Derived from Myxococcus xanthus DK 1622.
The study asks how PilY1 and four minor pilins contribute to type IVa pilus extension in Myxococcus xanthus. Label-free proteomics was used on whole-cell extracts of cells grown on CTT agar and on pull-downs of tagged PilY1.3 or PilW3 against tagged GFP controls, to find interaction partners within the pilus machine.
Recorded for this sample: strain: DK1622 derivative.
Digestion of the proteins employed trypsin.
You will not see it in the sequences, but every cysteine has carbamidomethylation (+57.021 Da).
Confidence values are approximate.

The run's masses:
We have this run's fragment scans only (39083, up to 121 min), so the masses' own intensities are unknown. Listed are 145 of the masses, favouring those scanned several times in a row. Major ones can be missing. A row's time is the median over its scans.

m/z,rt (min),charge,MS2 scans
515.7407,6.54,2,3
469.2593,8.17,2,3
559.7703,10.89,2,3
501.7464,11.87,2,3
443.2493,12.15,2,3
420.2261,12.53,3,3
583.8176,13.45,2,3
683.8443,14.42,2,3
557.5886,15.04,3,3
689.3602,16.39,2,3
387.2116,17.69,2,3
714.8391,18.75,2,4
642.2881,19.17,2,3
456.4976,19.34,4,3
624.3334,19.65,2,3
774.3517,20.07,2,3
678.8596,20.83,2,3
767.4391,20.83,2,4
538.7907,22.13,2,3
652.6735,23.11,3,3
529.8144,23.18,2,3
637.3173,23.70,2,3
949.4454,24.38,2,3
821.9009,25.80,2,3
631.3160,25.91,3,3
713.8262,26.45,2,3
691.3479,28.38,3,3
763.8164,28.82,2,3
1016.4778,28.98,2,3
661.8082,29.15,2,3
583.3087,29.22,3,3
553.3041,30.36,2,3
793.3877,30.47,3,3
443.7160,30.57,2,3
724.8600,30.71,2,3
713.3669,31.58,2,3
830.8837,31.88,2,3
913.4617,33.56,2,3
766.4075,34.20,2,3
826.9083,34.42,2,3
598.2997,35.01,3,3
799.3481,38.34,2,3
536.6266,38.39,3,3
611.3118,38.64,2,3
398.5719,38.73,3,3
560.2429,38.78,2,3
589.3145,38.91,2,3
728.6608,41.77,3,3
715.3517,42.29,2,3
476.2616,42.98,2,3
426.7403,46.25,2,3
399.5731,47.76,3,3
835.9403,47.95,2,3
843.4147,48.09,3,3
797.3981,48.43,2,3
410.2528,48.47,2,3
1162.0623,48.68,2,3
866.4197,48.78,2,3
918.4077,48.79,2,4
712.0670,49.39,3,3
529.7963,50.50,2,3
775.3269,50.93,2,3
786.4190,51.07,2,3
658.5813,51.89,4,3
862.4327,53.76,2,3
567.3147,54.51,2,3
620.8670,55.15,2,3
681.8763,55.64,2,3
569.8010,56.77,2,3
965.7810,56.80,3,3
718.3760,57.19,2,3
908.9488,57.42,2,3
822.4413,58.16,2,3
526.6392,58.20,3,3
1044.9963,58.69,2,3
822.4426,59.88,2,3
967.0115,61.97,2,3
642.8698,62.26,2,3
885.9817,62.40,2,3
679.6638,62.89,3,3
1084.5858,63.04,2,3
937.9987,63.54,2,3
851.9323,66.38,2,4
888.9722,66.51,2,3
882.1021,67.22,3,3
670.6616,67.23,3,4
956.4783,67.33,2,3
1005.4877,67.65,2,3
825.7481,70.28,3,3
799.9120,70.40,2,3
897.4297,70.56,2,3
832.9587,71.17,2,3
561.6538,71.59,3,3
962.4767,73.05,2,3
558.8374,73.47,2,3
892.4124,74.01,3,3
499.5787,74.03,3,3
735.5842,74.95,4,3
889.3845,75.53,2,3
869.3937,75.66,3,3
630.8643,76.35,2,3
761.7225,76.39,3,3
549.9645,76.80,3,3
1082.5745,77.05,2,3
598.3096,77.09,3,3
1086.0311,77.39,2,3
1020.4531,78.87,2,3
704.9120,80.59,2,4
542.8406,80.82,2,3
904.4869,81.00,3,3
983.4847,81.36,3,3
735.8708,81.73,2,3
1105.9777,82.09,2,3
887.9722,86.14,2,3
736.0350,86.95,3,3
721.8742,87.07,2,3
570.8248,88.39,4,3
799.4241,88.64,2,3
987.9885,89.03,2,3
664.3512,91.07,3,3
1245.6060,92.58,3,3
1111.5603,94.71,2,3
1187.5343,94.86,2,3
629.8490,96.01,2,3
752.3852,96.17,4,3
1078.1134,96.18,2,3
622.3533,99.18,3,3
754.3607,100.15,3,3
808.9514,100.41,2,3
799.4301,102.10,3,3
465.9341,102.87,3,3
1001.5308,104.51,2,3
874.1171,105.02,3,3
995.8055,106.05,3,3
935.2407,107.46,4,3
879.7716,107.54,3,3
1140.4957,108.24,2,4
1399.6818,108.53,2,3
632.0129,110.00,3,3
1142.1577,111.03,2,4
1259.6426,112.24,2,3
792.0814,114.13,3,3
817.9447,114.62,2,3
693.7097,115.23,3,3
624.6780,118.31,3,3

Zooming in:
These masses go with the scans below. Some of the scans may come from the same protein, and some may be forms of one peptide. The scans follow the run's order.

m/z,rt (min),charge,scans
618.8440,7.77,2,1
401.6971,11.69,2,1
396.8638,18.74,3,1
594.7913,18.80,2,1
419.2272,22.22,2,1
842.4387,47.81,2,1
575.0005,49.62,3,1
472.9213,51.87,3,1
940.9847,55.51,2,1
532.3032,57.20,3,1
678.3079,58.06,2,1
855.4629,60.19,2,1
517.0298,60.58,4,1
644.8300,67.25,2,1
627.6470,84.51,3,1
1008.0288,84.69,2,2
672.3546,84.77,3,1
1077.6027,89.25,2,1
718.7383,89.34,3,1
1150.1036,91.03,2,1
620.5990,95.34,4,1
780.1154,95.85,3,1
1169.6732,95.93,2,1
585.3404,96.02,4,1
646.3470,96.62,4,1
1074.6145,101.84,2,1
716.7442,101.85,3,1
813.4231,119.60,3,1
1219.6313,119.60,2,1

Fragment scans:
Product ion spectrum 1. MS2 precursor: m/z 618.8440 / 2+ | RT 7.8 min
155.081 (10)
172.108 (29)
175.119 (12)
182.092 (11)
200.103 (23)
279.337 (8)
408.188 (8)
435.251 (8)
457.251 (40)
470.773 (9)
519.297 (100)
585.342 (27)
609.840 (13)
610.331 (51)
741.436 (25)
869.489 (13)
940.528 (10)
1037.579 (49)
Best match: QAPAGAGVKPGQR (confidence 99%)
Peaks accounted for: 155.081 int(PG) | 172.108 a2 | 175.119 y1 | 182.092 b2-H2O | 200.103 b2 | 408.188 b5-NH3 | 435.251 y9^2+ | 457.251 y4 | 470.773 y10^2+ | 519.297 y11^2+ | 585.342 y5 | 609.840 prec-H2O^2+ | 610.331 prec-NH3^2+ | 741.436 y7 | 869.489 y9 | 940.528 y10 | 1037.579 y11

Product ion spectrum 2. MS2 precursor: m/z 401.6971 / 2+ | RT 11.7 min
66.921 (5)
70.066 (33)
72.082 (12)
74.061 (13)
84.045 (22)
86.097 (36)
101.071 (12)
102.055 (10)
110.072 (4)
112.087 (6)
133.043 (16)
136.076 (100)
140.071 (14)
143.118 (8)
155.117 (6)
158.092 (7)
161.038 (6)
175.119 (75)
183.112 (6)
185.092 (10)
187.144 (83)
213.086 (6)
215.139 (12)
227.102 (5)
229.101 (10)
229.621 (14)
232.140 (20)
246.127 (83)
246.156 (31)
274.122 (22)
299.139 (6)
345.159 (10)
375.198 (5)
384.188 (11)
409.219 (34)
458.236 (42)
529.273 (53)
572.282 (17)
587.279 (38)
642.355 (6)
Best match: CLAPEGR (confidence 99%)
Peaks accounted for: 70.066 imm. P | 84.045 imm. E-H2O | 86.097 imm. L/I | 102.055 imm. E | 112.087 imm. R-NH3 | 133.043 a1 | 158.092 y1-NH3 | 175.119 y1 | 227.102 int(PE) | 229.621 y4^2+ | 232.140 y2 | 246.127 a2 | 274.122 b2 | 345.159 b3 | 458.236 y4 | 529.273 y5 | 642.355 y6

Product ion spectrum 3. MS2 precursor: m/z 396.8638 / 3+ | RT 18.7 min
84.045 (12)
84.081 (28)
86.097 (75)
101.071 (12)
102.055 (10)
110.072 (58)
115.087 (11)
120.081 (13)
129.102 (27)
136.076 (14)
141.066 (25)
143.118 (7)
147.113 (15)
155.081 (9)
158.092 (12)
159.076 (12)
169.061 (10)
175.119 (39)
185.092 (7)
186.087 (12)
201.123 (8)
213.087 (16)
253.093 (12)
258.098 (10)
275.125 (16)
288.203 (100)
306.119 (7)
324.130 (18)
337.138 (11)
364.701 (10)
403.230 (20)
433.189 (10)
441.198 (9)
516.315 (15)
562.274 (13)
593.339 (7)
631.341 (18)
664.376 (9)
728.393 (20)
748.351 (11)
Best match: ADHHPDIDIR (confidence 99%)
Peaks accounted for: 86.097 imm. L/I | 110.072 imm. H | 158.092 y1-NH3 | 159.076 a2 | 169.061 b2-H2O | 175.119 y1 | 185.092 int(PD-CO) | 213.087 int(PD) | 253.093 int(DH) | 275.125 int(HH) | 288.203 y2 | 306.119 b3-H2O | 324.130 b3 | 337.138 b6^2+ | 364.701 y6^2+ | 403.230 y3 | 441.198 int(PDID) | 516.315 y4 | 631.341 y5 | 728.393 y6

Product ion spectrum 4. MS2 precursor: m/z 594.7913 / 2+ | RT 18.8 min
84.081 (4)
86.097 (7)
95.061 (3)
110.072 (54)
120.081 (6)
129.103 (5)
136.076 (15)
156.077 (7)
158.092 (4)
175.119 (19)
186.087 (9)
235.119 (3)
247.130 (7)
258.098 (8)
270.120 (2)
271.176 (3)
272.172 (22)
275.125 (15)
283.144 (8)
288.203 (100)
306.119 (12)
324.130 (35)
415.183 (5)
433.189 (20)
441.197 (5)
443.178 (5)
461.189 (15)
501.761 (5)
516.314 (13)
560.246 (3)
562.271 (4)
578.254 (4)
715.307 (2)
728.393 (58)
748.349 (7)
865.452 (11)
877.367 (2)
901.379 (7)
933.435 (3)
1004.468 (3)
The same neutral mass as scan 3, at another charge and at about the same time. Recurring here: scan 3's b3, y1, y2, y4 and y6.
Best match: ADHHPDIDIR (confidence 99%)
Peaks accounted for: 86.097 imm. L/I | 110.072 imm. H | 158.092 y1-NH3 | 175.119 y1 | 235.119 int(HP) | 247.130 int(HH-CO) | 271.176 y2-NH3 | 275.125 int(HH) | 288.203 y2 | 306.119 b3-H2O | 324.130 b3 | 441.197 int(PDID) | 443.178 b4-H2O | 461.189 b4 | 501.761 y8^2+ | 516.314 y4 | 728.393 y6 | 865.452 y7 | 901.379 b8

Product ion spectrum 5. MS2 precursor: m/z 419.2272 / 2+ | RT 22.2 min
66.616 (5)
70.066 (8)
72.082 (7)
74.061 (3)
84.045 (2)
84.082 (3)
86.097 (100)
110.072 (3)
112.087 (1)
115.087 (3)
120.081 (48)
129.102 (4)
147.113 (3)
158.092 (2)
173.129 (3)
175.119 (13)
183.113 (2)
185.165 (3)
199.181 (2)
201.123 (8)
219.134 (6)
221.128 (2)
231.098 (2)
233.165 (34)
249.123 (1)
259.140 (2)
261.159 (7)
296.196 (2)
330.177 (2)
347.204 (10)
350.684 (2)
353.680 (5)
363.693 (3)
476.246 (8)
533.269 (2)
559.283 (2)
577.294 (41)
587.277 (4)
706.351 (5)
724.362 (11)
Best match: LFTEATR (confidence 99%)
Peaks accounted for: 74.061 imm. T | 84.045 imm. E-H2O | 86.097 imm. L/I | 112.087 imm. R-NH3 | 120.081 imm. F | 158.092 y1-NH3 | 175.119 y1 | 221.128 int(FT-CO) | 231.098 int(TE) | 233.165 a2 | 249.123 int(FT) | 259.140 y2-NH3 | 261.159 b2 | 330.177 y3-NH3 | 347.204 y3 | 353.680 y6-H2O^2+ | 476.246 y4 | 559.283 y5-H2O | 577.294 y5 | 706.351 y6-H2O | 724.362 y6

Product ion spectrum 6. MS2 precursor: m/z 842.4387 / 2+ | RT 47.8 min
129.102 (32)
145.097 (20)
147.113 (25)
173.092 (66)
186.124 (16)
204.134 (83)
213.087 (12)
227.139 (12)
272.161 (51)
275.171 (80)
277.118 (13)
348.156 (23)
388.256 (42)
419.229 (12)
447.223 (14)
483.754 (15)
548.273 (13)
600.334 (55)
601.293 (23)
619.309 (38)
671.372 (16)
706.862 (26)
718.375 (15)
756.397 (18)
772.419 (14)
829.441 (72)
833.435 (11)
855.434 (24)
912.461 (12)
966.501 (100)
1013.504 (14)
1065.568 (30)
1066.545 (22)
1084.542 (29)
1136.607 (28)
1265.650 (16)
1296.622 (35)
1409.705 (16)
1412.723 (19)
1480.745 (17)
Best match: TAVFEAVHGTAPDIAGK (confidence 99%)
Peaks accounted for: 129.102 y1-H2O | 145.097 a2 | 147.113 y1 | 173.092 b2 | 186.124 y2-H2O | 204.134 y2 | 213.087 int(PD) | 272.161 b3 | 275.171 y3 | 277.118 int(FE) | 348.156 int(FEA) | 388.256 y4 | 419.229 b4 | 447.223 int(AVFE) | 483.754 y10^2+ | 548.273 b5 | 600.334 y6 | 601.293 b6-H2O | 619.309 b6 | 671.372 y7 | 706.862 y14^2+ | 718.375 b7 | 756.397 y15^2+ | 772.419 y8 | 829.441 y9 | 833.435 prec-H2O^2+ | 855.434 b8 | 912.461 b9 | 966.501 y10 | 1013.504 b10 | 1065.568 y11 | 1084.542 b11 | 1136.607 y12 | 1265.650 y13 | 1296.622 b13 | 1409.705 b14 | 1412.723 y14 | 1480.745 b15

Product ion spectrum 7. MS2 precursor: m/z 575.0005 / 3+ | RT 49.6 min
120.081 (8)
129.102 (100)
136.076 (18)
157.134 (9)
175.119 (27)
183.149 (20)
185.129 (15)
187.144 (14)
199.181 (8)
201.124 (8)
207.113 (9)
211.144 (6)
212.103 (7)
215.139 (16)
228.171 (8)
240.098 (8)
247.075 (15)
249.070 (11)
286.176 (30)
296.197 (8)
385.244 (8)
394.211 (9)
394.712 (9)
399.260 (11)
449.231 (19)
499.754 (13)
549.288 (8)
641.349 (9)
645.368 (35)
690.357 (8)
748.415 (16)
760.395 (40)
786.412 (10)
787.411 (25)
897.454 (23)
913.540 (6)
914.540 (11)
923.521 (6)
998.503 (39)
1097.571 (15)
Best match: KVTLALVTHDAGGLTAR (confidence 99%)
Peaks accounted for: 175.119 y1 | 211.144 b2-NH3 | 228.171 b2 | 286.176 int(TLA) | 385.244 int(VTLA) | 399.260 int(TLAL) | 449.231 y9^2+ | 499.754 y10^2+ | 549.288 y11^2+ | 641.349 y13^2+ | 645.368 y7 | 748.415 y15^2+ | 760.395 y8 | 897.454 y9 | 998.503 y10 | 1097.571 y11

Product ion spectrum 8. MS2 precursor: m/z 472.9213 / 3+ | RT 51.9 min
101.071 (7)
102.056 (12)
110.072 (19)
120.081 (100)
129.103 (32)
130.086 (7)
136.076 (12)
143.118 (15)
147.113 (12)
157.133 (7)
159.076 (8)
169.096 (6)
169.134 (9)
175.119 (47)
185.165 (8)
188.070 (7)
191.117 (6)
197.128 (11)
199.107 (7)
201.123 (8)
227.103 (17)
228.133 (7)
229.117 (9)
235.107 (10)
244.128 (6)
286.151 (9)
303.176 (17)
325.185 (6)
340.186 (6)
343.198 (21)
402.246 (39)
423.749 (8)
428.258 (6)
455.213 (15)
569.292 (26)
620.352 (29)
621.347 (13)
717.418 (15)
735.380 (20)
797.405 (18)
Best match: KDVPELDFAVQR (confidence 99%)
Peaks accounted for: 101.071 imm. Q | 102.056 imm. E | 120.081 imm. F | 169.134 int(VP-CO) | 175.119 y1 | 197.128 int(VP) | 201.123 int(LD-CO) | 227.103 b2-NH3 | 228.133 int(VQ) | 229.117 int(LD) | 244.128 b2 | 286.151 y2-NH3 | 303.176 y2 | 325.185 b3-H2O | 340.186 int(PEL) | 343.198 b3 | 402.246 y3 | 455.213 int(PELD) | 569.292 b5 | 620.352 y5 | 735.380 y6 | 797.405 b7

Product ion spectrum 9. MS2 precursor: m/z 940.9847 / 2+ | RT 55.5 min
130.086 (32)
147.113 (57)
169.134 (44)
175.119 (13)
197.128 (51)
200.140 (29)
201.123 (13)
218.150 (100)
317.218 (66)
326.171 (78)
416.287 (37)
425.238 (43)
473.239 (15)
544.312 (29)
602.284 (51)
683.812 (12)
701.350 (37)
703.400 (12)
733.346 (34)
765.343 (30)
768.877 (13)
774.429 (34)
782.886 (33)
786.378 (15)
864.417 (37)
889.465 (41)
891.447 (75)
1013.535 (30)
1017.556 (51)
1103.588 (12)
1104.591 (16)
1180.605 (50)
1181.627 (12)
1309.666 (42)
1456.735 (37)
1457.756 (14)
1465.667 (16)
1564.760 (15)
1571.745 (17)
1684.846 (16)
Best match: VPLDFEYKDAGTEVVAK (confidence 99%)
Peaks accounted for: 130.086 y1-NH3 | 147.113 y1 | 169.134 a2 | 197.128 b2 | 200.140 y2-H2O | 201.123 y2-NH3 | 218.150 y2 | 317.218 y3 | 326.171 int(PLD) | 416.287 y4 | 425.238 b4 | 473.239 int(PLDF) | 602.284 int(PLDFE) | 701.350 b6 | 703.400 y7 | 733.346 b13^2+ | 765.343 int(PLDFEY) | 774.429 y8 | 782.886 b14^2+ | 786.378 y14^2+ | 864.417 b7 | 889.465 y9 | 891.447 y16^2+ | 1017.556 y10 | 1180.605 y11 | 1309.666 y12 | 1456.735 y13 | 1465.667 b13 | 1564.760 b14 | 1571.745 y14 | 1684.846 y15

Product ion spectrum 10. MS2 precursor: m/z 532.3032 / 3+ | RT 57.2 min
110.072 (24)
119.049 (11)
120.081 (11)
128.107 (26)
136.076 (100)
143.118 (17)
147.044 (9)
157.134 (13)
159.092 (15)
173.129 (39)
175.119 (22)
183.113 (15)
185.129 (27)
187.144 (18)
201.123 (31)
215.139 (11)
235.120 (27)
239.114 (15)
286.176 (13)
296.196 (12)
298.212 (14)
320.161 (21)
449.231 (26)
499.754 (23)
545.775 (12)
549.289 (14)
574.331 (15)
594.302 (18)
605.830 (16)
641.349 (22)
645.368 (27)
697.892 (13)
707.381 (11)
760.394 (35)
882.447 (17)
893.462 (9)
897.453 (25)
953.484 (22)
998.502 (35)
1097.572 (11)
Compared with scan 7, the neutral mass is about 128.09 Da lighter. Recurring here: scan 7's y8, y9, y9^2+, y10, y10^2+, y11, y11^2+ and y13^2+.
Best match: VTLALVTHDAGGLTAR (confidence 99%)
Peaks accounted for: 110.072 imm. H | 157.134 int(LA-CO) | 173.129 a2 | 175.119 y1 | 183.113 b2-H2O | 185.129 int(LA) | 187.144 int(TL-CO) | 201.123 b2 | 215.139 int(TL) | 239.114 int(TH) | 286.176 int(TLA) | 296.196 b3-H2O | 298.212 int(LAL) | 449.231 y9^2+ | 499.754 y10^2+ | 549.289 y11^2+ | 574.331 y6 | 605.830 y12^2+ | 641.349 y13^2+ | 645.368 y7 | 697.892 y14^2+ | 760.394 y8 | 897.453 y9 | 998.502 y10 | 1097.572 y11

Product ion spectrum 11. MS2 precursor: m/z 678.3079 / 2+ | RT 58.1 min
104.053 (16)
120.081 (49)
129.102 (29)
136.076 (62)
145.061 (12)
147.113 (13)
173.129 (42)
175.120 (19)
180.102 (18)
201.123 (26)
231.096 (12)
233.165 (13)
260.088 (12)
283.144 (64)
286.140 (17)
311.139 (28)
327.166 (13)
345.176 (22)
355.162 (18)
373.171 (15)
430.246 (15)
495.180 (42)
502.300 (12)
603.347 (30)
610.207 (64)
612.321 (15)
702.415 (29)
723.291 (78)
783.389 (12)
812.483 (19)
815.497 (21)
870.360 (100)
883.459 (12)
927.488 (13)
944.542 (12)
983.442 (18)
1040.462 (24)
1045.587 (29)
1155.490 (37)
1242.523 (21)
Best match: LSDGLFLDCCR (confidence 99%)
Peaks accounted for: 120.081 imm. F | 173.129 a2 | 175.120 y1 | 201.123 b2 | 260.088 int(SDG) | 286.140 int(DGL) | 345.176 a4 | 355.162 b4-H2O | 373.171 b4 | 495.180 y3 | 610.207 y4 | 723.291 y5 | 870.360 y6 | 983.442 y7 | 1040.462 y8 | 1155.490 y9 | 1242.523 y10
Likely co-fragmented peptide: YFTELVTGQVAK, charge 2, m/z 678.36; its peaks: 147.113 y1 | 311.139 b2 | 502.300 y5 | 603.347 y6 | 702.415 y7 | 815.497 y8 | 944.542 y9 | 1045.587 y10

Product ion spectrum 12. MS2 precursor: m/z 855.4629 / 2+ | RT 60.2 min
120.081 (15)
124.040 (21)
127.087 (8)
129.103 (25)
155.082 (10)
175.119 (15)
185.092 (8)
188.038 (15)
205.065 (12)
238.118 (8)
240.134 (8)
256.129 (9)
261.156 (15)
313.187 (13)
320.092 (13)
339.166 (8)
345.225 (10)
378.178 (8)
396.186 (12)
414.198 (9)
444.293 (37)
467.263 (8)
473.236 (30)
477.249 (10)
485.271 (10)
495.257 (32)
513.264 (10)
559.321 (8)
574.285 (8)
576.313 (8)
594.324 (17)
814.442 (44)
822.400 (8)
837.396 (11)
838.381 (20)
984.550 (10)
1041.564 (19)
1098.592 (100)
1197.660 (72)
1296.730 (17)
Best match: GPTGTVVGGGLPSAN(deam)VGLR (confidence 99%)
Peaks accounted for: 127.087 a2 | 155.082 b2 | 175.119 y1 | 185.092 int(PS) | 238.118 b3-H2O | 256.129 b3 | 313.187 int(VVGG) | 345.225 y3 | 396.186 b5-H2O | 414.198 b5 | 444.293 y4 | 485.271 a6 | 495.257 b6-H2O | 513.264 b6 | 559.321 y5 | 594.324 b7-H2O | 814.442 y8 | 984.550 y10 | 1041.564 y11 | 1098.592 y12 | 1197.660 y13 | 1296.730 y14

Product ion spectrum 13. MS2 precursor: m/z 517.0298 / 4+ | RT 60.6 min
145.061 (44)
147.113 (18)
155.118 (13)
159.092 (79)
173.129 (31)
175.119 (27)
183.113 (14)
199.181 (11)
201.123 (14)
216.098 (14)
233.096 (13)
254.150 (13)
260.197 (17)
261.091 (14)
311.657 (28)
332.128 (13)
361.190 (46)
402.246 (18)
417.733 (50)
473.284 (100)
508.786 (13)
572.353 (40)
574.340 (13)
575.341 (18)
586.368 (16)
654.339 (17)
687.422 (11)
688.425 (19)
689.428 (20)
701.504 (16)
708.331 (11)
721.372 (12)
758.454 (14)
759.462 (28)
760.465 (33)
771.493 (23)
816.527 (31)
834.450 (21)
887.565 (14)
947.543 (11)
Best match: RAGAHEVLLSTGDWVAQVR (confidence 99%)
Peaks accounted for: 159.092 imm. W | 173.129 int(LS-CO) | 175.119 y1 | 183.113 int(LS-H2O) | 201.123 int(LS) | 311.657 b6^2+ | 361.190 b7^2+ | 402.246 y3 | 417.733 b8^2+ | 473.284 y4 | 508.786 b10-H2O^2+ | 572.353 y5 | 654.339 b13^2+ | 721.372 b7 | 947.543 b9

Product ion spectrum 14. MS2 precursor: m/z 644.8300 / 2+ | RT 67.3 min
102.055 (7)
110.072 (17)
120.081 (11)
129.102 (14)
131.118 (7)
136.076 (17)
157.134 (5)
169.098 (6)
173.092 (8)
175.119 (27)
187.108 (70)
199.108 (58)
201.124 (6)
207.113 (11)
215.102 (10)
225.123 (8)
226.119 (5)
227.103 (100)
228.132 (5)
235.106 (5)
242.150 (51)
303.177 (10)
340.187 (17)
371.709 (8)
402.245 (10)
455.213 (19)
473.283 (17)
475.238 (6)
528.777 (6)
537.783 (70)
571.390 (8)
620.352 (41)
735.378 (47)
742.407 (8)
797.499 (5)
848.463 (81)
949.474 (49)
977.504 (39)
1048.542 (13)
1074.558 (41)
Relative to scan 8, this peptide measures about 128.10 Da lighter. Shared peaks include scan 8's y1, y2, y3, y5 and y6. Moved by the same mass: that scan's b3 to 215.102 (b2 here).
Best match: DVPELDFAVQR (confidence 99%)
Peaks accounted for: 102.055 imm. E | 120.081 imm. F | 175.119 y1 | 187.108 a2 | 199.108 int(PE-CO) | 215.102 b2 | 227.103 int(PE) | 228.132 int(VQ) | 303.177 y2 | 340.187 int(PEL) | 402.245 y3 | 455.213 int(PELD) | 473.283 y4 | 528.777 y9-H2O^2+ | 537.783 y9^2+ | 620.352 y5 | 735.378 y6 | 848.463 y7 | 977.504 y8 | 1074.558 y9

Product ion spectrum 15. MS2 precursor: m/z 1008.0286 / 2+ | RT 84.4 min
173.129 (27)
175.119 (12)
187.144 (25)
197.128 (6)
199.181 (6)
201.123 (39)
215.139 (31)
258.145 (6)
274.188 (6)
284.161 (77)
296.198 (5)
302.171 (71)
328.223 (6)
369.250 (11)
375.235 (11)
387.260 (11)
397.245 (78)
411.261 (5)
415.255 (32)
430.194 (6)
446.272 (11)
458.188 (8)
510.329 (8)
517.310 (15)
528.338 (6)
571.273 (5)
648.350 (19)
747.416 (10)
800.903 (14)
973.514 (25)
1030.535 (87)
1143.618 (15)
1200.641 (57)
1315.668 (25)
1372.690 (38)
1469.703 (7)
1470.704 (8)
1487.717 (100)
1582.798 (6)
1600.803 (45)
Best match: TVTIIN(deam)GDGIGPEVMAATVR (confidence 99%)
Peaks accounted for: 173.129 a2 | 175.119 y1 | 187.144 int(TI-CO) | 197.128 int(TI-H2O) | 201.123 b2 | 215.139 int(TI) | 274.188 y2 | 284.161 b3-H2O | 302.171 b3 | 328.223 int(TII) | 375.235 y3 | 387.260 a4 | 397.245 b4-H2O | 415.255 b4 | 446.272 y4 | 510.329 b5-H2O | 517.310 y5 | 528.338 b5 | 648.350 y6 | 747.416 y7 | 800.903 y16^2+ | 973.514 y9 | 1030.535 y10 | 1143.618 y11 | 1200.641 y12 | 1315.668 y13 | 1372.690 y14 | 1469.703 y15-H2O | 1470.704 y15-H2O M+1 | 1487.717 y15 | 1582.798 y16-H2O | 1600.803 y16

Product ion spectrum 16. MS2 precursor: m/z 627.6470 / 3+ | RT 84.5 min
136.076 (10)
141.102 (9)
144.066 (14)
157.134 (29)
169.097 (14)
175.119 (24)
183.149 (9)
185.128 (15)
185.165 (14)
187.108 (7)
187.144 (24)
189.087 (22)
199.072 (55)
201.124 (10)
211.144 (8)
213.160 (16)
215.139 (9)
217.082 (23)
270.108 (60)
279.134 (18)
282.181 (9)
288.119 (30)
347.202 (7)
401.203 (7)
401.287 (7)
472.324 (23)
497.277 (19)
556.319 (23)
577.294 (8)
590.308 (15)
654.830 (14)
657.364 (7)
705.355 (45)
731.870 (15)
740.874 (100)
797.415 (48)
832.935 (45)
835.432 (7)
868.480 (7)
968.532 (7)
Relative to scan 5, the neutral mass is about 1043.48 Da heavier. Shared peaks include that scan's y1, y3 and y5.
Best match: DTALATEADRLFTEATR (confidence 90%)
Peaks accounted for: 157.134 int(AL-CO) | 175.119 y1 | 185.128 int(AL) | 189.087 a2 | 199.072 b2-H2O | 217.082 b2 | 270.108 b3-H2O | 288.119 b3 | 347.202 y3 | 401.203 b4 | 497.277 y8^2+ | 577.294 y5 | 590.308 y10^2+ | 654.830 y11^2+ | 705.355 y12^2+ | 731.870 y13-H2O^2+ | 740.874 y13^2+ | 797.415 y14^2+ | 832.935 y15^2+

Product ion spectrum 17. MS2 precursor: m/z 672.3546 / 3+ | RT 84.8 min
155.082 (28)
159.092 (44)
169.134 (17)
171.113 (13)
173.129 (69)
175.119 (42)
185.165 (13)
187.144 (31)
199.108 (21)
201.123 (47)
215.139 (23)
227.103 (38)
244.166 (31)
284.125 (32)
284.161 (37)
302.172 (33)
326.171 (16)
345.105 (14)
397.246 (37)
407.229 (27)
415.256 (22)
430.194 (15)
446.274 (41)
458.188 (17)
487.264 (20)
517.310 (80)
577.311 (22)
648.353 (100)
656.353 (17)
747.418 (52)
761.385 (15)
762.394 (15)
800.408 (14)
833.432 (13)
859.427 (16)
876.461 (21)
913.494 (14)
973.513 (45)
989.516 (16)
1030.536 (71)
Same neutral mass as scan 15, at another charge and at about the same time. Shared peaks include scan 15's b4, y1, y4, y5, y6, y7, y9 and y10.
Best match: TVTIIN(deam)GDGIGPEVMAATVR (confidence 90%)
Peaks accounted for: 155.082 int(GP) | 171.113 int(GI) | 173.129 a2 | 175.119 y1 | 187.144 int(TI-CO) | 199.108 int(PE-CO) | 201.123 b2 | 215.139 int(TI) | 227.103 int(PE) | 284.125 int(GPE) | 284.161 b3-H2O | 302.172 b3 | 326.171 int(PEV) | 345.105 int(N(deam)GDG) | 397.246 b4-H2O | 415.256 b4 | 446.274 y4 | 487.264 y9^2+ | 517.310 y5 | 648.353 y6 | 747.418 y7 | 859.427 y8-NH3 | 876.461 y8 | 973.513 y9 | 1030.536 y10

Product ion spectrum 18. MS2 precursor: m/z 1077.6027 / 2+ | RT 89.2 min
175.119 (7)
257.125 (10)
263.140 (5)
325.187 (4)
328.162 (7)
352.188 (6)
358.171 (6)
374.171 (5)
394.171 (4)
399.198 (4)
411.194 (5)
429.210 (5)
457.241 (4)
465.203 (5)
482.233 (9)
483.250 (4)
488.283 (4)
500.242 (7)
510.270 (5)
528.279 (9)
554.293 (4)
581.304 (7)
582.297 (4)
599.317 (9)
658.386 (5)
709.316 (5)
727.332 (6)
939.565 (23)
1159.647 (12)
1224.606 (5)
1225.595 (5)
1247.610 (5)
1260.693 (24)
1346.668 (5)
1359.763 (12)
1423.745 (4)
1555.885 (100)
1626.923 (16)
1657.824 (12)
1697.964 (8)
Best match: VTAGQAAPVVTGYPAILEQIR (confidence 90%)
Peaks accounted for: 175.119 y1 | 257.125 int(AGQ) | 328.162 int(AGQA) | 358.171 int(TAGQ) | 457.241 b5 | 510.270 b6-H2O | 528.279 b6 | 581.304 b7-H2O | 599.317 b7 | 658.386 y5 | 939.565 y8 | 1159.647 y10 | 1260.693 y11 | 1359.763 y12 | 1555.885 y14 | 1626.923 y15 | 1697.964 y16

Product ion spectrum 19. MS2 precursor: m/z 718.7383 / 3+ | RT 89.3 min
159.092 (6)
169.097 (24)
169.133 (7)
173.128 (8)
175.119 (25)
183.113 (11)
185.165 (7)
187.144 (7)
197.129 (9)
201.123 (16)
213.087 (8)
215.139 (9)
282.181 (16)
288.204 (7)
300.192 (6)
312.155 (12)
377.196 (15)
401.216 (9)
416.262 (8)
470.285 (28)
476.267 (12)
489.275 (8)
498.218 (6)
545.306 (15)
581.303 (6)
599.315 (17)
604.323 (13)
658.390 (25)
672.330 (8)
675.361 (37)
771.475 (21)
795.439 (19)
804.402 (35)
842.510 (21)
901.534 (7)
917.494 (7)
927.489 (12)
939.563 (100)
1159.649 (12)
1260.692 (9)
Same neutral mass as scan 18, at another charge and at about the same time. The peaks in common include scan 18's b7, y1, y5, y8, y10 and y11.
Best match: VTAGQAAPVVTGYPAILEQIR (confidence 99%)
Peaks accounted for: 169.097 int(AP) | 169.133 int(PV-CO) | 173.128 a2 | 175.119 y1 | 183.113 b2-H2O | 197.129 int(PV) | 201.123 b2 | 282.181 int(PAI) | 288.204 y2 | 300.192 int(VVT) | 416.262 y3 | 470.285 y8^2+ | 545.306 y4 | 581.303 b7-H2O | 599.315 b7 | 658.390 y5 | 771.475 y6 | 795.439 b9 | 842.510 y7 | 939.563 y8 | 1159.649 y10 | 1260.692 y11
Likely co-fragmented peptide: DDGPLPDVVTDNLEAQVAMR, charge 3, m/z 719.02; its peaks: 377.196 y3 | 476.267 y4 | 498.218 b5 | 604.323 y5 | 675.361 y6 | 804.402 y7 | 917.494 y8

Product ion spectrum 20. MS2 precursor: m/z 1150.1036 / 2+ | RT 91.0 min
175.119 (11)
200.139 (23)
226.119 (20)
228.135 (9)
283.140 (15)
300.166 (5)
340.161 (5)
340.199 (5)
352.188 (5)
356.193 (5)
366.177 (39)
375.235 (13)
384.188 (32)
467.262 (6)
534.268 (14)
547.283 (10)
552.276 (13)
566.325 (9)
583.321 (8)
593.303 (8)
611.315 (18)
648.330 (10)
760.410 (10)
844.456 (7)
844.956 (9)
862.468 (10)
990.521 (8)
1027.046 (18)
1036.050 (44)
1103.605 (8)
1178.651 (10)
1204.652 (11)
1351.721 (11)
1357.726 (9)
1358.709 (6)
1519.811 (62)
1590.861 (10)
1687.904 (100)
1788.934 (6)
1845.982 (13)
Best match: NLPGAGTPAPAFTLQTLTGDTVR selected as M+1 (confidence 90%)
Peaks accounted for: 175.119 y1 | 200.139 a2 | 226.119 int(PGA) | 228.135 b2 | 283.140 int(PGAG) | 375.235 y3 | 384.188 int(PGAGT) | 547.283 y5 | 583.321 a7 | 593.303 b7-H2O | 611.315 b7 | 648.330 y6 | 760.410 y14^2+ | 844.456 y16^2+ | 844.956 y16^2+ M+1 | 862.468 y8 | 990.521 y9 | 1027.046 y21-H2O^2+ | 1036.050 y21^2+ | 1103.605 y10 | 1204.652 y11 | 1351.721 y12 | 1519.811 y14 | 1590.861 y15 | 1687.904 y16 | 1788.934 y17 | 1845.982 y18

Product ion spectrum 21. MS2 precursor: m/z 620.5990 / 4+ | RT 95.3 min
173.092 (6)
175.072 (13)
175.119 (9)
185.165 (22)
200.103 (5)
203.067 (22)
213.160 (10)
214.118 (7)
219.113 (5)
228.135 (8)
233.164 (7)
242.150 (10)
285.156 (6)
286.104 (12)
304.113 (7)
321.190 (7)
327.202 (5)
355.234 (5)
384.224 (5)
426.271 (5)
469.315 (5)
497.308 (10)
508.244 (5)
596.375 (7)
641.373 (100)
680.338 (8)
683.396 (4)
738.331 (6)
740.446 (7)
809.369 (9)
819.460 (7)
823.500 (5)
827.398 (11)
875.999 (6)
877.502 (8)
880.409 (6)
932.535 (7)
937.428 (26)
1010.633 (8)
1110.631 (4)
Best match: SDTAGALLLYLKDIQHVPAVQAR (confidence 90%)
Peaks accounted for: 173.092 int(TA) | 175.072 a2 | 175.119 y1 | 200.103 int(QA) | 203.067 b2 | 228.135 int(VQ) | 242.150 int(IQ) | 286.104 b3-H2O | 304.113 b3 | 321.190 y6^2+ | 355.234 int(GALL) | 641.373 y6 | 740.446 y7 | 819.460 y14^2+ | 875.999 y15^2+ | 877.502 y8 | 932.535 y16^2+
Likely co-fragmented peptide: LVGGVAVINVGAATETEMK, charge 3, m/z 620.34; its peaks: 213.160 b2 | 327.202 b4 | 426.271 b5 | 497.308 b6 | 508.244 y4 | 596.375 b7 | 738.331 y6 | 809.369 y7 | 823.500 b9 | 880.409 y8 | 937.428 y9

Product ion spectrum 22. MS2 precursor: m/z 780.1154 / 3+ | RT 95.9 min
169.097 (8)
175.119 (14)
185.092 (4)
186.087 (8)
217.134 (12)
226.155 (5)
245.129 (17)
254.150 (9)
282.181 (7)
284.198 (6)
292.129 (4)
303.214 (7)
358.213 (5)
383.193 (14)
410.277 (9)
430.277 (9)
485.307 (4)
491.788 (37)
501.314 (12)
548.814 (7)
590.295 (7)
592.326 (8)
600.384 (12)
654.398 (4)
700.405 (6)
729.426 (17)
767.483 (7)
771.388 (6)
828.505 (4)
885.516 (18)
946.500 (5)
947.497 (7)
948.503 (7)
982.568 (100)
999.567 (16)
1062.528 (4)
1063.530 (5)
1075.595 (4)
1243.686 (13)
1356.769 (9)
Best match: GQYQLKPALPFIPGVEVAGVVR (confidence 99%)
Peaks accounted for: 169.097 int(PA) | 175.119 y1 | 186.087 b2 | 217.134 int(PF-CO) | 226.155 int(KP) | 245.129 int(PF) | 254.150 int(PGV) | 282.181 int(PAL) | 292.129 int(QY) | 358.213 int(LPF) | 383.193 int(PGVE) | 410.277 int(LKPA) | 430.277 y4 | 491.788 y10^2+ | 501.314 y5 | 548.814 b10^2+ | 590.295 b5 | 600.384 y6 | 729.426 y7 | 885.516 y9 | 982.568 y10 | 999.567 b9 | 1243.686 b11 | 1356.769 b12

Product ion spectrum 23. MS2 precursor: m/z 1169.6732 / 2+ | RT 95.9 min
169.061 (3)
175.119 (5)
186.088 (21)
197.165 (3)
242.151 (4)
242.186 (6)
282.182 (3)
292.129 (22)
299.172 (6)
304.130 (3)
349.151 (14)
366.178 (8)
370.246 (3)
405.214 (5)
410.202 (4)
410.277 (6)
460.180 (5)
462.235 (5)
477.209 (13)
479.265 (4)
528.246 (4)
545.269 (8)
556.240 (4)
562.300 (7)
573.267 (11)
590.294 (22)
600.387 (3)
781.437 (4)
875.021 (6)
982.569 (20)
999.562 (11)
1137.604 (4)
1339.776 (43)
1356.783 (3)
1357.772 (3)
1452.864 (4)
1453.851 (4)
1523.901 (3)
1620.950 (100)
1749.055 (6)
The same neutral mass as scan 22, in a different charge state and at about the same time. The peaks in common include scan 22's b2, b5, b9, b12, y1, y6 and y10.
Best match: GQYQLKPALPFIPGVEVAGVVR (confidence 99%)
Peaks accounted for: 169.061 b2-NH3 | 175.119 y1 | 186.088 b2 | 242.151 int(QL) | 242.186 int(LK) | 282.182 int(PAL) | 292.129 int(QY) | 349.151 b3 | 370.246 int(QLK) | 405.214 int(YQL) | 410.277 int(LKPA) | 460.180 b4-NH3 | 477.209 b4 | 562.300 a5 | 573.267 b5-NH3 | 590.294 b5 | 600.387 y6 | 875.021 y17^2+ | 982.569 y10 | 999.562 b9 | 1339.776 y13 | 1356.783 b12 | 1452.864 y14 | 1523.901 y15 | 1620.950 y16 | 1749.055 y17

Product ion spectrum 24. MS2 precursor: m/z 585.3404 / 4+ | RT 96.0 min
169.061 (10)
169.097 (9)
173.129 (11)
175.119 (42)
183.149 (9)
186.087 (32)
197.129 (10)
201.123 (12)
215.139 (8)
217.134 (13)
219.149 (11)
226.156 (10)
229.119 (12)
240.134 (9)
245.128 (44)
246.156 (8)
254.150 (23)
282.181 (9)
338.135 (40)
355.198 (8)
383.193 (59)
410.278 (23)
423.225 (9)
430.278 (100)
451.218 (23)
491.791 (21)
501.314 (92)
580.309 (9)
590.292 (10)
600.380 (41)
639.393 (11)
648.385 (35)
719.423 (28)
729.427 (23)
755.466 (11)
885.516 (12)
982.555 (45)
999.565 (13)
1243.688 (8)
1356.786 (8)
Same neutral mass as scan 23, in a different charge state and at about the same time. The peaks in common include scan 23's b2, b5, b9, y1 and y6.
Best match: GQYQLKPALPFIPGVEVAGVVR (confidence 99%)
Peaks accounted for: 169.061 b2-NH3 | 169.097 int(PA) | 175.119 y1 | 186.087 b2 | 201.123 int(VE-CO) | 217.134 int(PF-CO) | 226.156 int(KP) | 229.119 int(VE) | 245.128 int(PF) | 254.150 int(PGV) | 282.181 int(PAL) | 383.193 int(PGVE) | 410.278 int(LKPA) | 430.278 y4 | 491.791 y10^2+ | 501.314 y5 | 590.292 b5 | 600.380 y6 | 729.427 y7 | 885.516 y9 | 999.565 b9 | 1243.688 b11

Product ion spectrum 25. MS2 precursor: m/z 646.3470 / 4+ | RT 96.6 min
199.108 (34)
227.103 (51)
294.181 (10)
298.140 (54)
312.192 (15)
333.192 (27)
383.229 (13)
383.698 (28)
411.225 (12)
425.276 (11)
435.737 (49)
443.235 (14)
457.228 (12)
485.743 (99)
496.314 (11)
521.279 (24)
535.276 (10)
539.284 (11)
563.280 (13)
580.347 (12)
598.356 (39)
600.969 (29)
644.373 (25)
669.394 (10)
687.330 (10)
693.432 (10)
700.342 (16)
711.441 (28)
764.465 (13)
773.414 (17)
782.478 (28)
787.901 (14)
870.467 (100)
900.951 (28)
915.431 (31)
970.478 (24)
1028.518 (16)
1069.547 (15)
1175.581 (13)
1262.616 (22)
Best match: ASKPTLLAPEALQSFLSQHTEWK (confidence 99%)
Peaks accounted for: 294.181 int(PTL-H2O) | 298.140 int(APE) | 312.192 int(PTL) | 333.192 y2 | 383.229 b8-NH3^2+ | 411.225 int(LAPE) | 425.276 int(PTLL) | 496.314 int(PTLLA) | 539.284 int(PEALQ) | 563.280 y4 | 580.347 b6-H2O | 598.356 b6 | 600.969 y15^3+ | 687.330 y11-NH3^2+ | 693.432 b7-H2O | 700.342 y5 | 711.441 b7 | 764.465 b8-H2O | 782.478 b8 | 787.901 y13^2+ | 900.951 y15^2+ | 915.431 y7 | 1028.518 y8 | 1175.581 y9 | 1262.616 y10

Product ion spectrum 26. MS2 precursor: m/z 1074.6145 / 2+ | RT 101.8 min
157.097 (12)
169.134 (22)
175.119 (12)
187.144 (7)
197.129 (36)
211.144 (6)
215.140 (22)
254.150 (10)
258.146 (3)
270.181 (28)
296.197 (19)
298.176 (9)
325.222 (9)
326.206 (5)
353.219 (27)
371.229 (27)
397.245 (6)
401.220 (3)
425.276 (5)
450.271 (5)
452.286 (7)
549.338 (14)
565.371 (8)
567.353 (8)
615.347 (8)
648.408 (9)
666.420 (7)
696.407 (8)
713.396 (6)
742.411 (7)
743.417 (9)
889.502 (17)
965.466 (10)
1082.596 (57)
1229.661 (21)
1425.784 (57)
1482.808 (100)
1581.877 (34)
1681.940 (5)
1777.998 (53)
Best match: GVLTPVVGPVFPLEQGAQALR (confidence 99%)
Peaks accounted for: 157.097 b2 | 169.134 int(PV-CO) | 175.119 y1 | 187.144 int(LT-CO) | 197.129 int(PV) | 211.144 int(PL) | 215.140 int(LT) | 254.150 int(VGP) | 270.181 b3 | 296.197 int(PVV) | 298.176 int(TPV) | 353.219 b4-H2O | 371.229 b4 | 397.245 int(TPVV) | 401.220 int(GPVF) | 450.271 b5-H2O | 549.338 b6-H2O | 567.353 b6 | 648.408 b7-H2O | 666.420 b7 | 713.396 y13^2+ | 743.417 y7 | 889.502 y17^2+ | 1082.596 y10 | 1229.661 y11 | 1425.784 y13 | 1482.808 y14 | 1581.877 y15 | 1777.998 y17

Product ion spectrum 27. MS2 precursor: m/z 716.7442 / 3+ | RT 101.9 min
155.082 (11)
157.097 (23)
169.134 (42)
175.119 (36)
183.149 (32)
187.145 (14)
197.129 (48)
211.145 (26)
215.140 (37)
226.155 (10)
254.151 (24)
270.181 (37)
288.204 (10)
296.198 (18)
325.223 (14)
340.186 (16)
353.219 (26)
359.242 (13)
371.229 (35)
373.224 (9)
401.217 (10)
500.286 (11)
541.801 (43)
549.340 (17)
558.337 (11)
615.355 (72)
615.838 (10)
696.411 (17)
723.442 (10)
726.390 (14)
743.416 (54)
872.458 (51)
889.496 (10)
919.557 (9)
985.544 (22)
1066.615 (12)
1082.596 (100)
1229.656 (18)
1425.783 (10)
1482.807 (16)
Same neutral mass as scan 26, at another charge and at about the same time. Shared peaks include that scan's b4, y1, y7, y10, y11, y13, y14 and y17^2+.
Best match: GVLTPVVGPVFPLEQGAQALR (confidence 99%)
Peaks accounted for: 155.082 int(GP) | 157.097 b2 | 169.134 int(PV-CO) | 175.119 y1 | 183.149 int(PL-CO) | 187.145 int(LT-CO) | 197.129 int(PV) | 211.145 int(PL) | 215.140 int(LT) | 254.151 int(VGP) | 270.181 b3 | 288.204 y2 | 296.198 int(PVV) | 340.186 int(PLE) | 353.219 b4-H2O | 359.242 y3 | 371.229 b4 | 401.217 int(GPVF) | 541.801 y10^2+ | 549.340 b6-H2O | 558.337 y5 | 615.355 y6 | 723.442 b8 | 726.390 y7-NH3 | 743.416 y7 | 872.458 y8 | 889.496 y17^2+ | 919.557 b10 | 985.544 y9 | 1082.596 y10 | 1229.656 y11 | 1425.783 y13 | 1482.807 y14

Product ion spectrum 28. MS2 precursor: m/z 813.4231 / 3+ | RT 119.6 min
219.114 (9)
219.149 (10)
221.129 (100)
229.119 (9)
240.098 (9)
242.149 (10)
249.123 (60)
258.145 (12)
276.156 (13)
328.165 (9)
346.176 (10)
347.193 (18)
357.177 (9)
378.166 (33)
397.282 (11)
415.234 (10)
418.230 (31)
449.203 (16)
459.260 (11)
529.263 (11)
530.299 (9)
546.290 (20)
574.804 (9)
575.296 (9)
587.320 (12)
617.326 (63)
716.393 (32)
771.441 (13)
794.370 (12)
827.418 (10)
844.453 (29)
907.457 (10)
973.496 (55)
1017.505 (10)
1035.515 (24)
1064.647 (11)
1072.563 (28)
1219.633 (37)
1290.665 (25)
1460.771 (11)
Best match: TFEAPTFLAGIAFVEQVAQAAEK (confidence 99%)
Peaks accounted for: 219.114 int(AF) | 221.129 a2 | 229.119 int(VE) | 242.149 int(LAG) | 249.123 b2 | 258.145 y2-H2O | 276.156 y2 | 328.165 int(PTF-H2O) | 346.176 int(PTF) | 347.193 y3 | 357.177 int(VEQ) | 378.166 b3 | 418.230 y4 | 449.203 b4 | 459.260 int(PTFL) | 529.263 y5-NH3 | 530.299 int(PTFLA) | 546.290 y5 | 587.320 int(PTFLAG) | 617.326 y6 | 716.393 y7 | 794.370 b7 | 827.418 y8-NH3 | 844.453 y8 | 907.457 b8 | 973.496 y9 | 1017.505 b10-H2O | 1035.515 b10 | 1072.563 y10 | 1219.633 b12 | 1290.665 y12 | 1460.771 y14

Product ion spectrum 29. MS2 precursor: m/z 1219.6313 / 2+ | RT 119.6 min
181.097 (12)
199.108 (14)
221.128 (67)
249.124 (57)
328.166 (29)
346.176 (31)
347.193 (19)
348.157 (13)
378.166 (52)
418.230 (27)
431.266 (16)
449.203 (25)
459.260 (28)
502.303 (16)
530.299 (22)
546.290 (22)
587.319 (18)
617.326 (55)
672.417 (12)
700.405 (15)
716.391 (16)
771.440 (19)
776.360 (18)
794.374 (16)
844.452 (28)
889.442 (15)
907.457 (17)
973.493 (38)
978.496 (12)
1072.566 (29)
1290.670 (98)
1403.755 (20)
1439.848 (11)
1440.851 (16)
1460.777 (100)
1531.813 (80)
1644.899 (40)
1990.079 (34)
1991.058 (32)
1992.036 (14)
Same neutral mass as scan 28, in a different charge state and at about the same time. Recurring here: that scan's y5, y6, y7, y8, y9, y10, y12 and y14.
Best match: TFEAPTFLAGIAFVEQVAQAAEK (confidence 99%)
Peaks accounted for: 181.097 int(PT-H2O) | 199.108 int(PT) | 221.128 a2 | 249.124 b2 | 328.166 int(PTF-H2O) | 346.176 int(PTF) | 347.193 y3 | 348.157 int(FEA) | 378.166 b3 | 418.230 y4 | 431.266 int(IAFV) | 449.203 b4 | 459.260 int(PTFL) | 530.299 int(PTFLA) | 546.290 y5 | 587.319 int(PTFLAG) | 617.326 y6 | 716.391 y7 | 776.360 b7-H2O | 794.374 b7 | 844.452 y8 | 889.442 b8-H2O | 907.457 b8 | 973.493 y9 | 978.496 b9 | 1072.566 y10 | 1290.670 y12 | 1403.755 y13 | 1460.777 y14 | 1531.813 y15 | 1644.899 y16 | 1990.079 y19

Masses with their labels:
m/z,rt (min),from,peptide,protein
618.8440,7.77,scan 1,QAPAGAGVKPGQR,"Oxidoreductase, zinc-binding dehydrogenase family (Q1CZD1)"
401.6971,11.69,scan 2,CLAPEGR,"Oxidoreductase, zinc-binding dehydrogenase family (Q1CZD1)"
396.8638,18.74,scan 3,ADHHPDIDIR,Putative pterin-4-alpha-carbinolamine dehydratase (Q1CXI3)
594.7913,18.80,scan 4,ADHHPDIDIR,Putative pterin-4-alpha-carbinolamine dehydratase (Q1CXI3)
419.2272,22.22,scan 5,LFTEATR,Putative pterin-4-alpha-carbinolamine dehydratase (Q1CXI3)
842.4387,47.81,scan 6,TAVFEAVHGTAPDIAGK,"Isocitrate dehydrogenase, NAD-dependent (Q1CYR1)"
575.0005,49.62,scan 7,KVTLALVTHDAGGLTAR,Putative pterin-4-alpha-carbinolamine dehydratase (Q1CXI3)
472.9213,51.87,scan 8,KDVPELDFAVQR,ABC3 transporter permease C-terminal domain-containing protein (Q1D9M5)
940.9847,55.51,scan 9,VPLDFEYKDAGTEVVAK,"Isocitrate dehydrogenase, NAD-dependent (Q1CYR1)"
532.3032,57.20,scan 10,VTLALVTHDAGGLTAR,Putative pterin-4-alpha-carbinolamine dehydratase (Q1CXI3)
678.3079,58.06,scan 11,LSDGLFLDCCR,"Isocitrate dehydrogenase, NAD-dependent (Q1CYR1)"
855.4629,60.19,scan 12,GPTGTVVGGGLPSAN(deam)VGLR,"Isocitrate dehydrogenase, NAD-dependent (Q1CYR1)"
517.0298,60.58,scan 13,RAGAHEVLLSTGDWVAQVR,"Oxidoreductase, zinc-binding dehydrogenase family (Q1CZD1)"
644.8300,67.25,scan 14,DVPELDFAVQR,ABC3 transporter permease C-terminal domain-containing protein (Q1D9M5)
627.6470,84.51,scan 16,DTALATEADRLFTEATR,Putative pterin-4-alpha-carbinolamine dehydratase (Q1CXI3)
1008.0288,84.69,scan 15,TVTIIN(deam)GDGIGPEVMAATVR,"Isocitrate dehydrogenase, NAD-dependent (Q1CYR1)"
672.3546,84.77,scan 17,TVTIIN(deam)GDGIGPEVMAATVR,"Isocitrate dehydrogenase, NAD-dependent (Q1CYR1)"
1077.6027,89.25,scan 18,VTAGQAAPVVTGYPAILEQIR,ABC3 transporter permease C-terminal domain-containing protein (Q1D9M5)
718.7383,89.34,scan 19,VTAGQAAPVVTGYPAILEQIR,ABC3 transporter permease C-terminal domain-containing protein (Q1D9M5)
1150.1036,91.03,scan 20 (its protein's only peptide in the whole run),NLPGAGTPAPAFTLQTLTGDTVR selected as M+1,Thioredoxin domain-containing protein (Q1D2Z6) (rests on one peptide)
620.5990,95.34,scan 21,SDTAGALLLYLKDIQHVPAVQAR,ABC3 transporter permease C-terminal domain-containing protein (Q1D9M5)
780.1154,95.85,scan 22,GQYQLKPALPFIPGVEVAGVVR,"Oxidoreductase, zinc-binding dehydrogenase family (Q1CZD1)"
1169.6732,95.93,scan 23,GQYQLKPALPFIPGVEVAGVVR,"Oxidoreductase, zinc-binding dehydrogenase family (Q1CZD1)"
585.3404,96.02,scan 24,GQYQLKPALPFIPGVEVAGVVR,"Oxidoreductase, zinc-binding dehydrogenase family (Q1CZD1)"
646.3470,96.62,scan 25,ASKPTLLAPEALQSFLSQHTEWK,Putative pterin-4-alpha-carbinolamine dehydratase (Q1CXI3)
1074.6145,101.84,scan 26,GVLTPVVGPVFPLEQGAQALR,"Oxidoreductase, zinc-binding dehydrogenase family (Q1CZD1)"
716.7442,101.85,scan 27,GVLTPVVGPVFPLEQGAQALR,"Oxidoreductase, zinc-binding dehydrogenase family (Q1CZD1)"
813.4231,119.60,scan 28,TFEAPTFLAGIAFVEQVAQAAEK,Putative pterin-4-alpha-carbinolamine dehydratase (Q1CXI3)
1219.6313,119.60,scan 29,TFEAPTFLAGIAFVEQVAQAAEK,Putative pterin-4-alpha-carbinolamine dehydratase (Q1CXI3)

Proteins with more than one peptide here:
- Scans 1, 2, 13, 22, 23, 24, 26 and 27: 5 peptides of Oxidoreductase, zinc-binding dehydrogenase family (MXAN_6107, Q1CZD1). These scans cover residues 48-82, 181-199, 225-231 and 287-307 of its 325 residues.
- Scans 3, 4, 5, 7, 10, 16, 25, 28 and 29: 7 peptides of Putative pterin-4-alpha-carbinolamine dehydratase (MXAN_6773, Q1CXI3). These scans cover residues 2-24, 33-65 and 68-101 of its 103 residues.
- Scans 6, 9, 11, 12, 15 and 17: 5 peptides of Isocitrate dehydrogenase, NAD-dependent (MXAN_6337, Q1CYR1). These scans cover residues 6-25, 32-48, 70-88, 179-189 and 255-271 of its 334 residues.
- Scans 8, 14, 18, 19 and 21: 4 peptides of ABC3 transporter permease C-terminal domain-containing protein (MXAN_2428, Q1D9M5). These scans cover residues 67-99 and 214-236 of its 433 residues.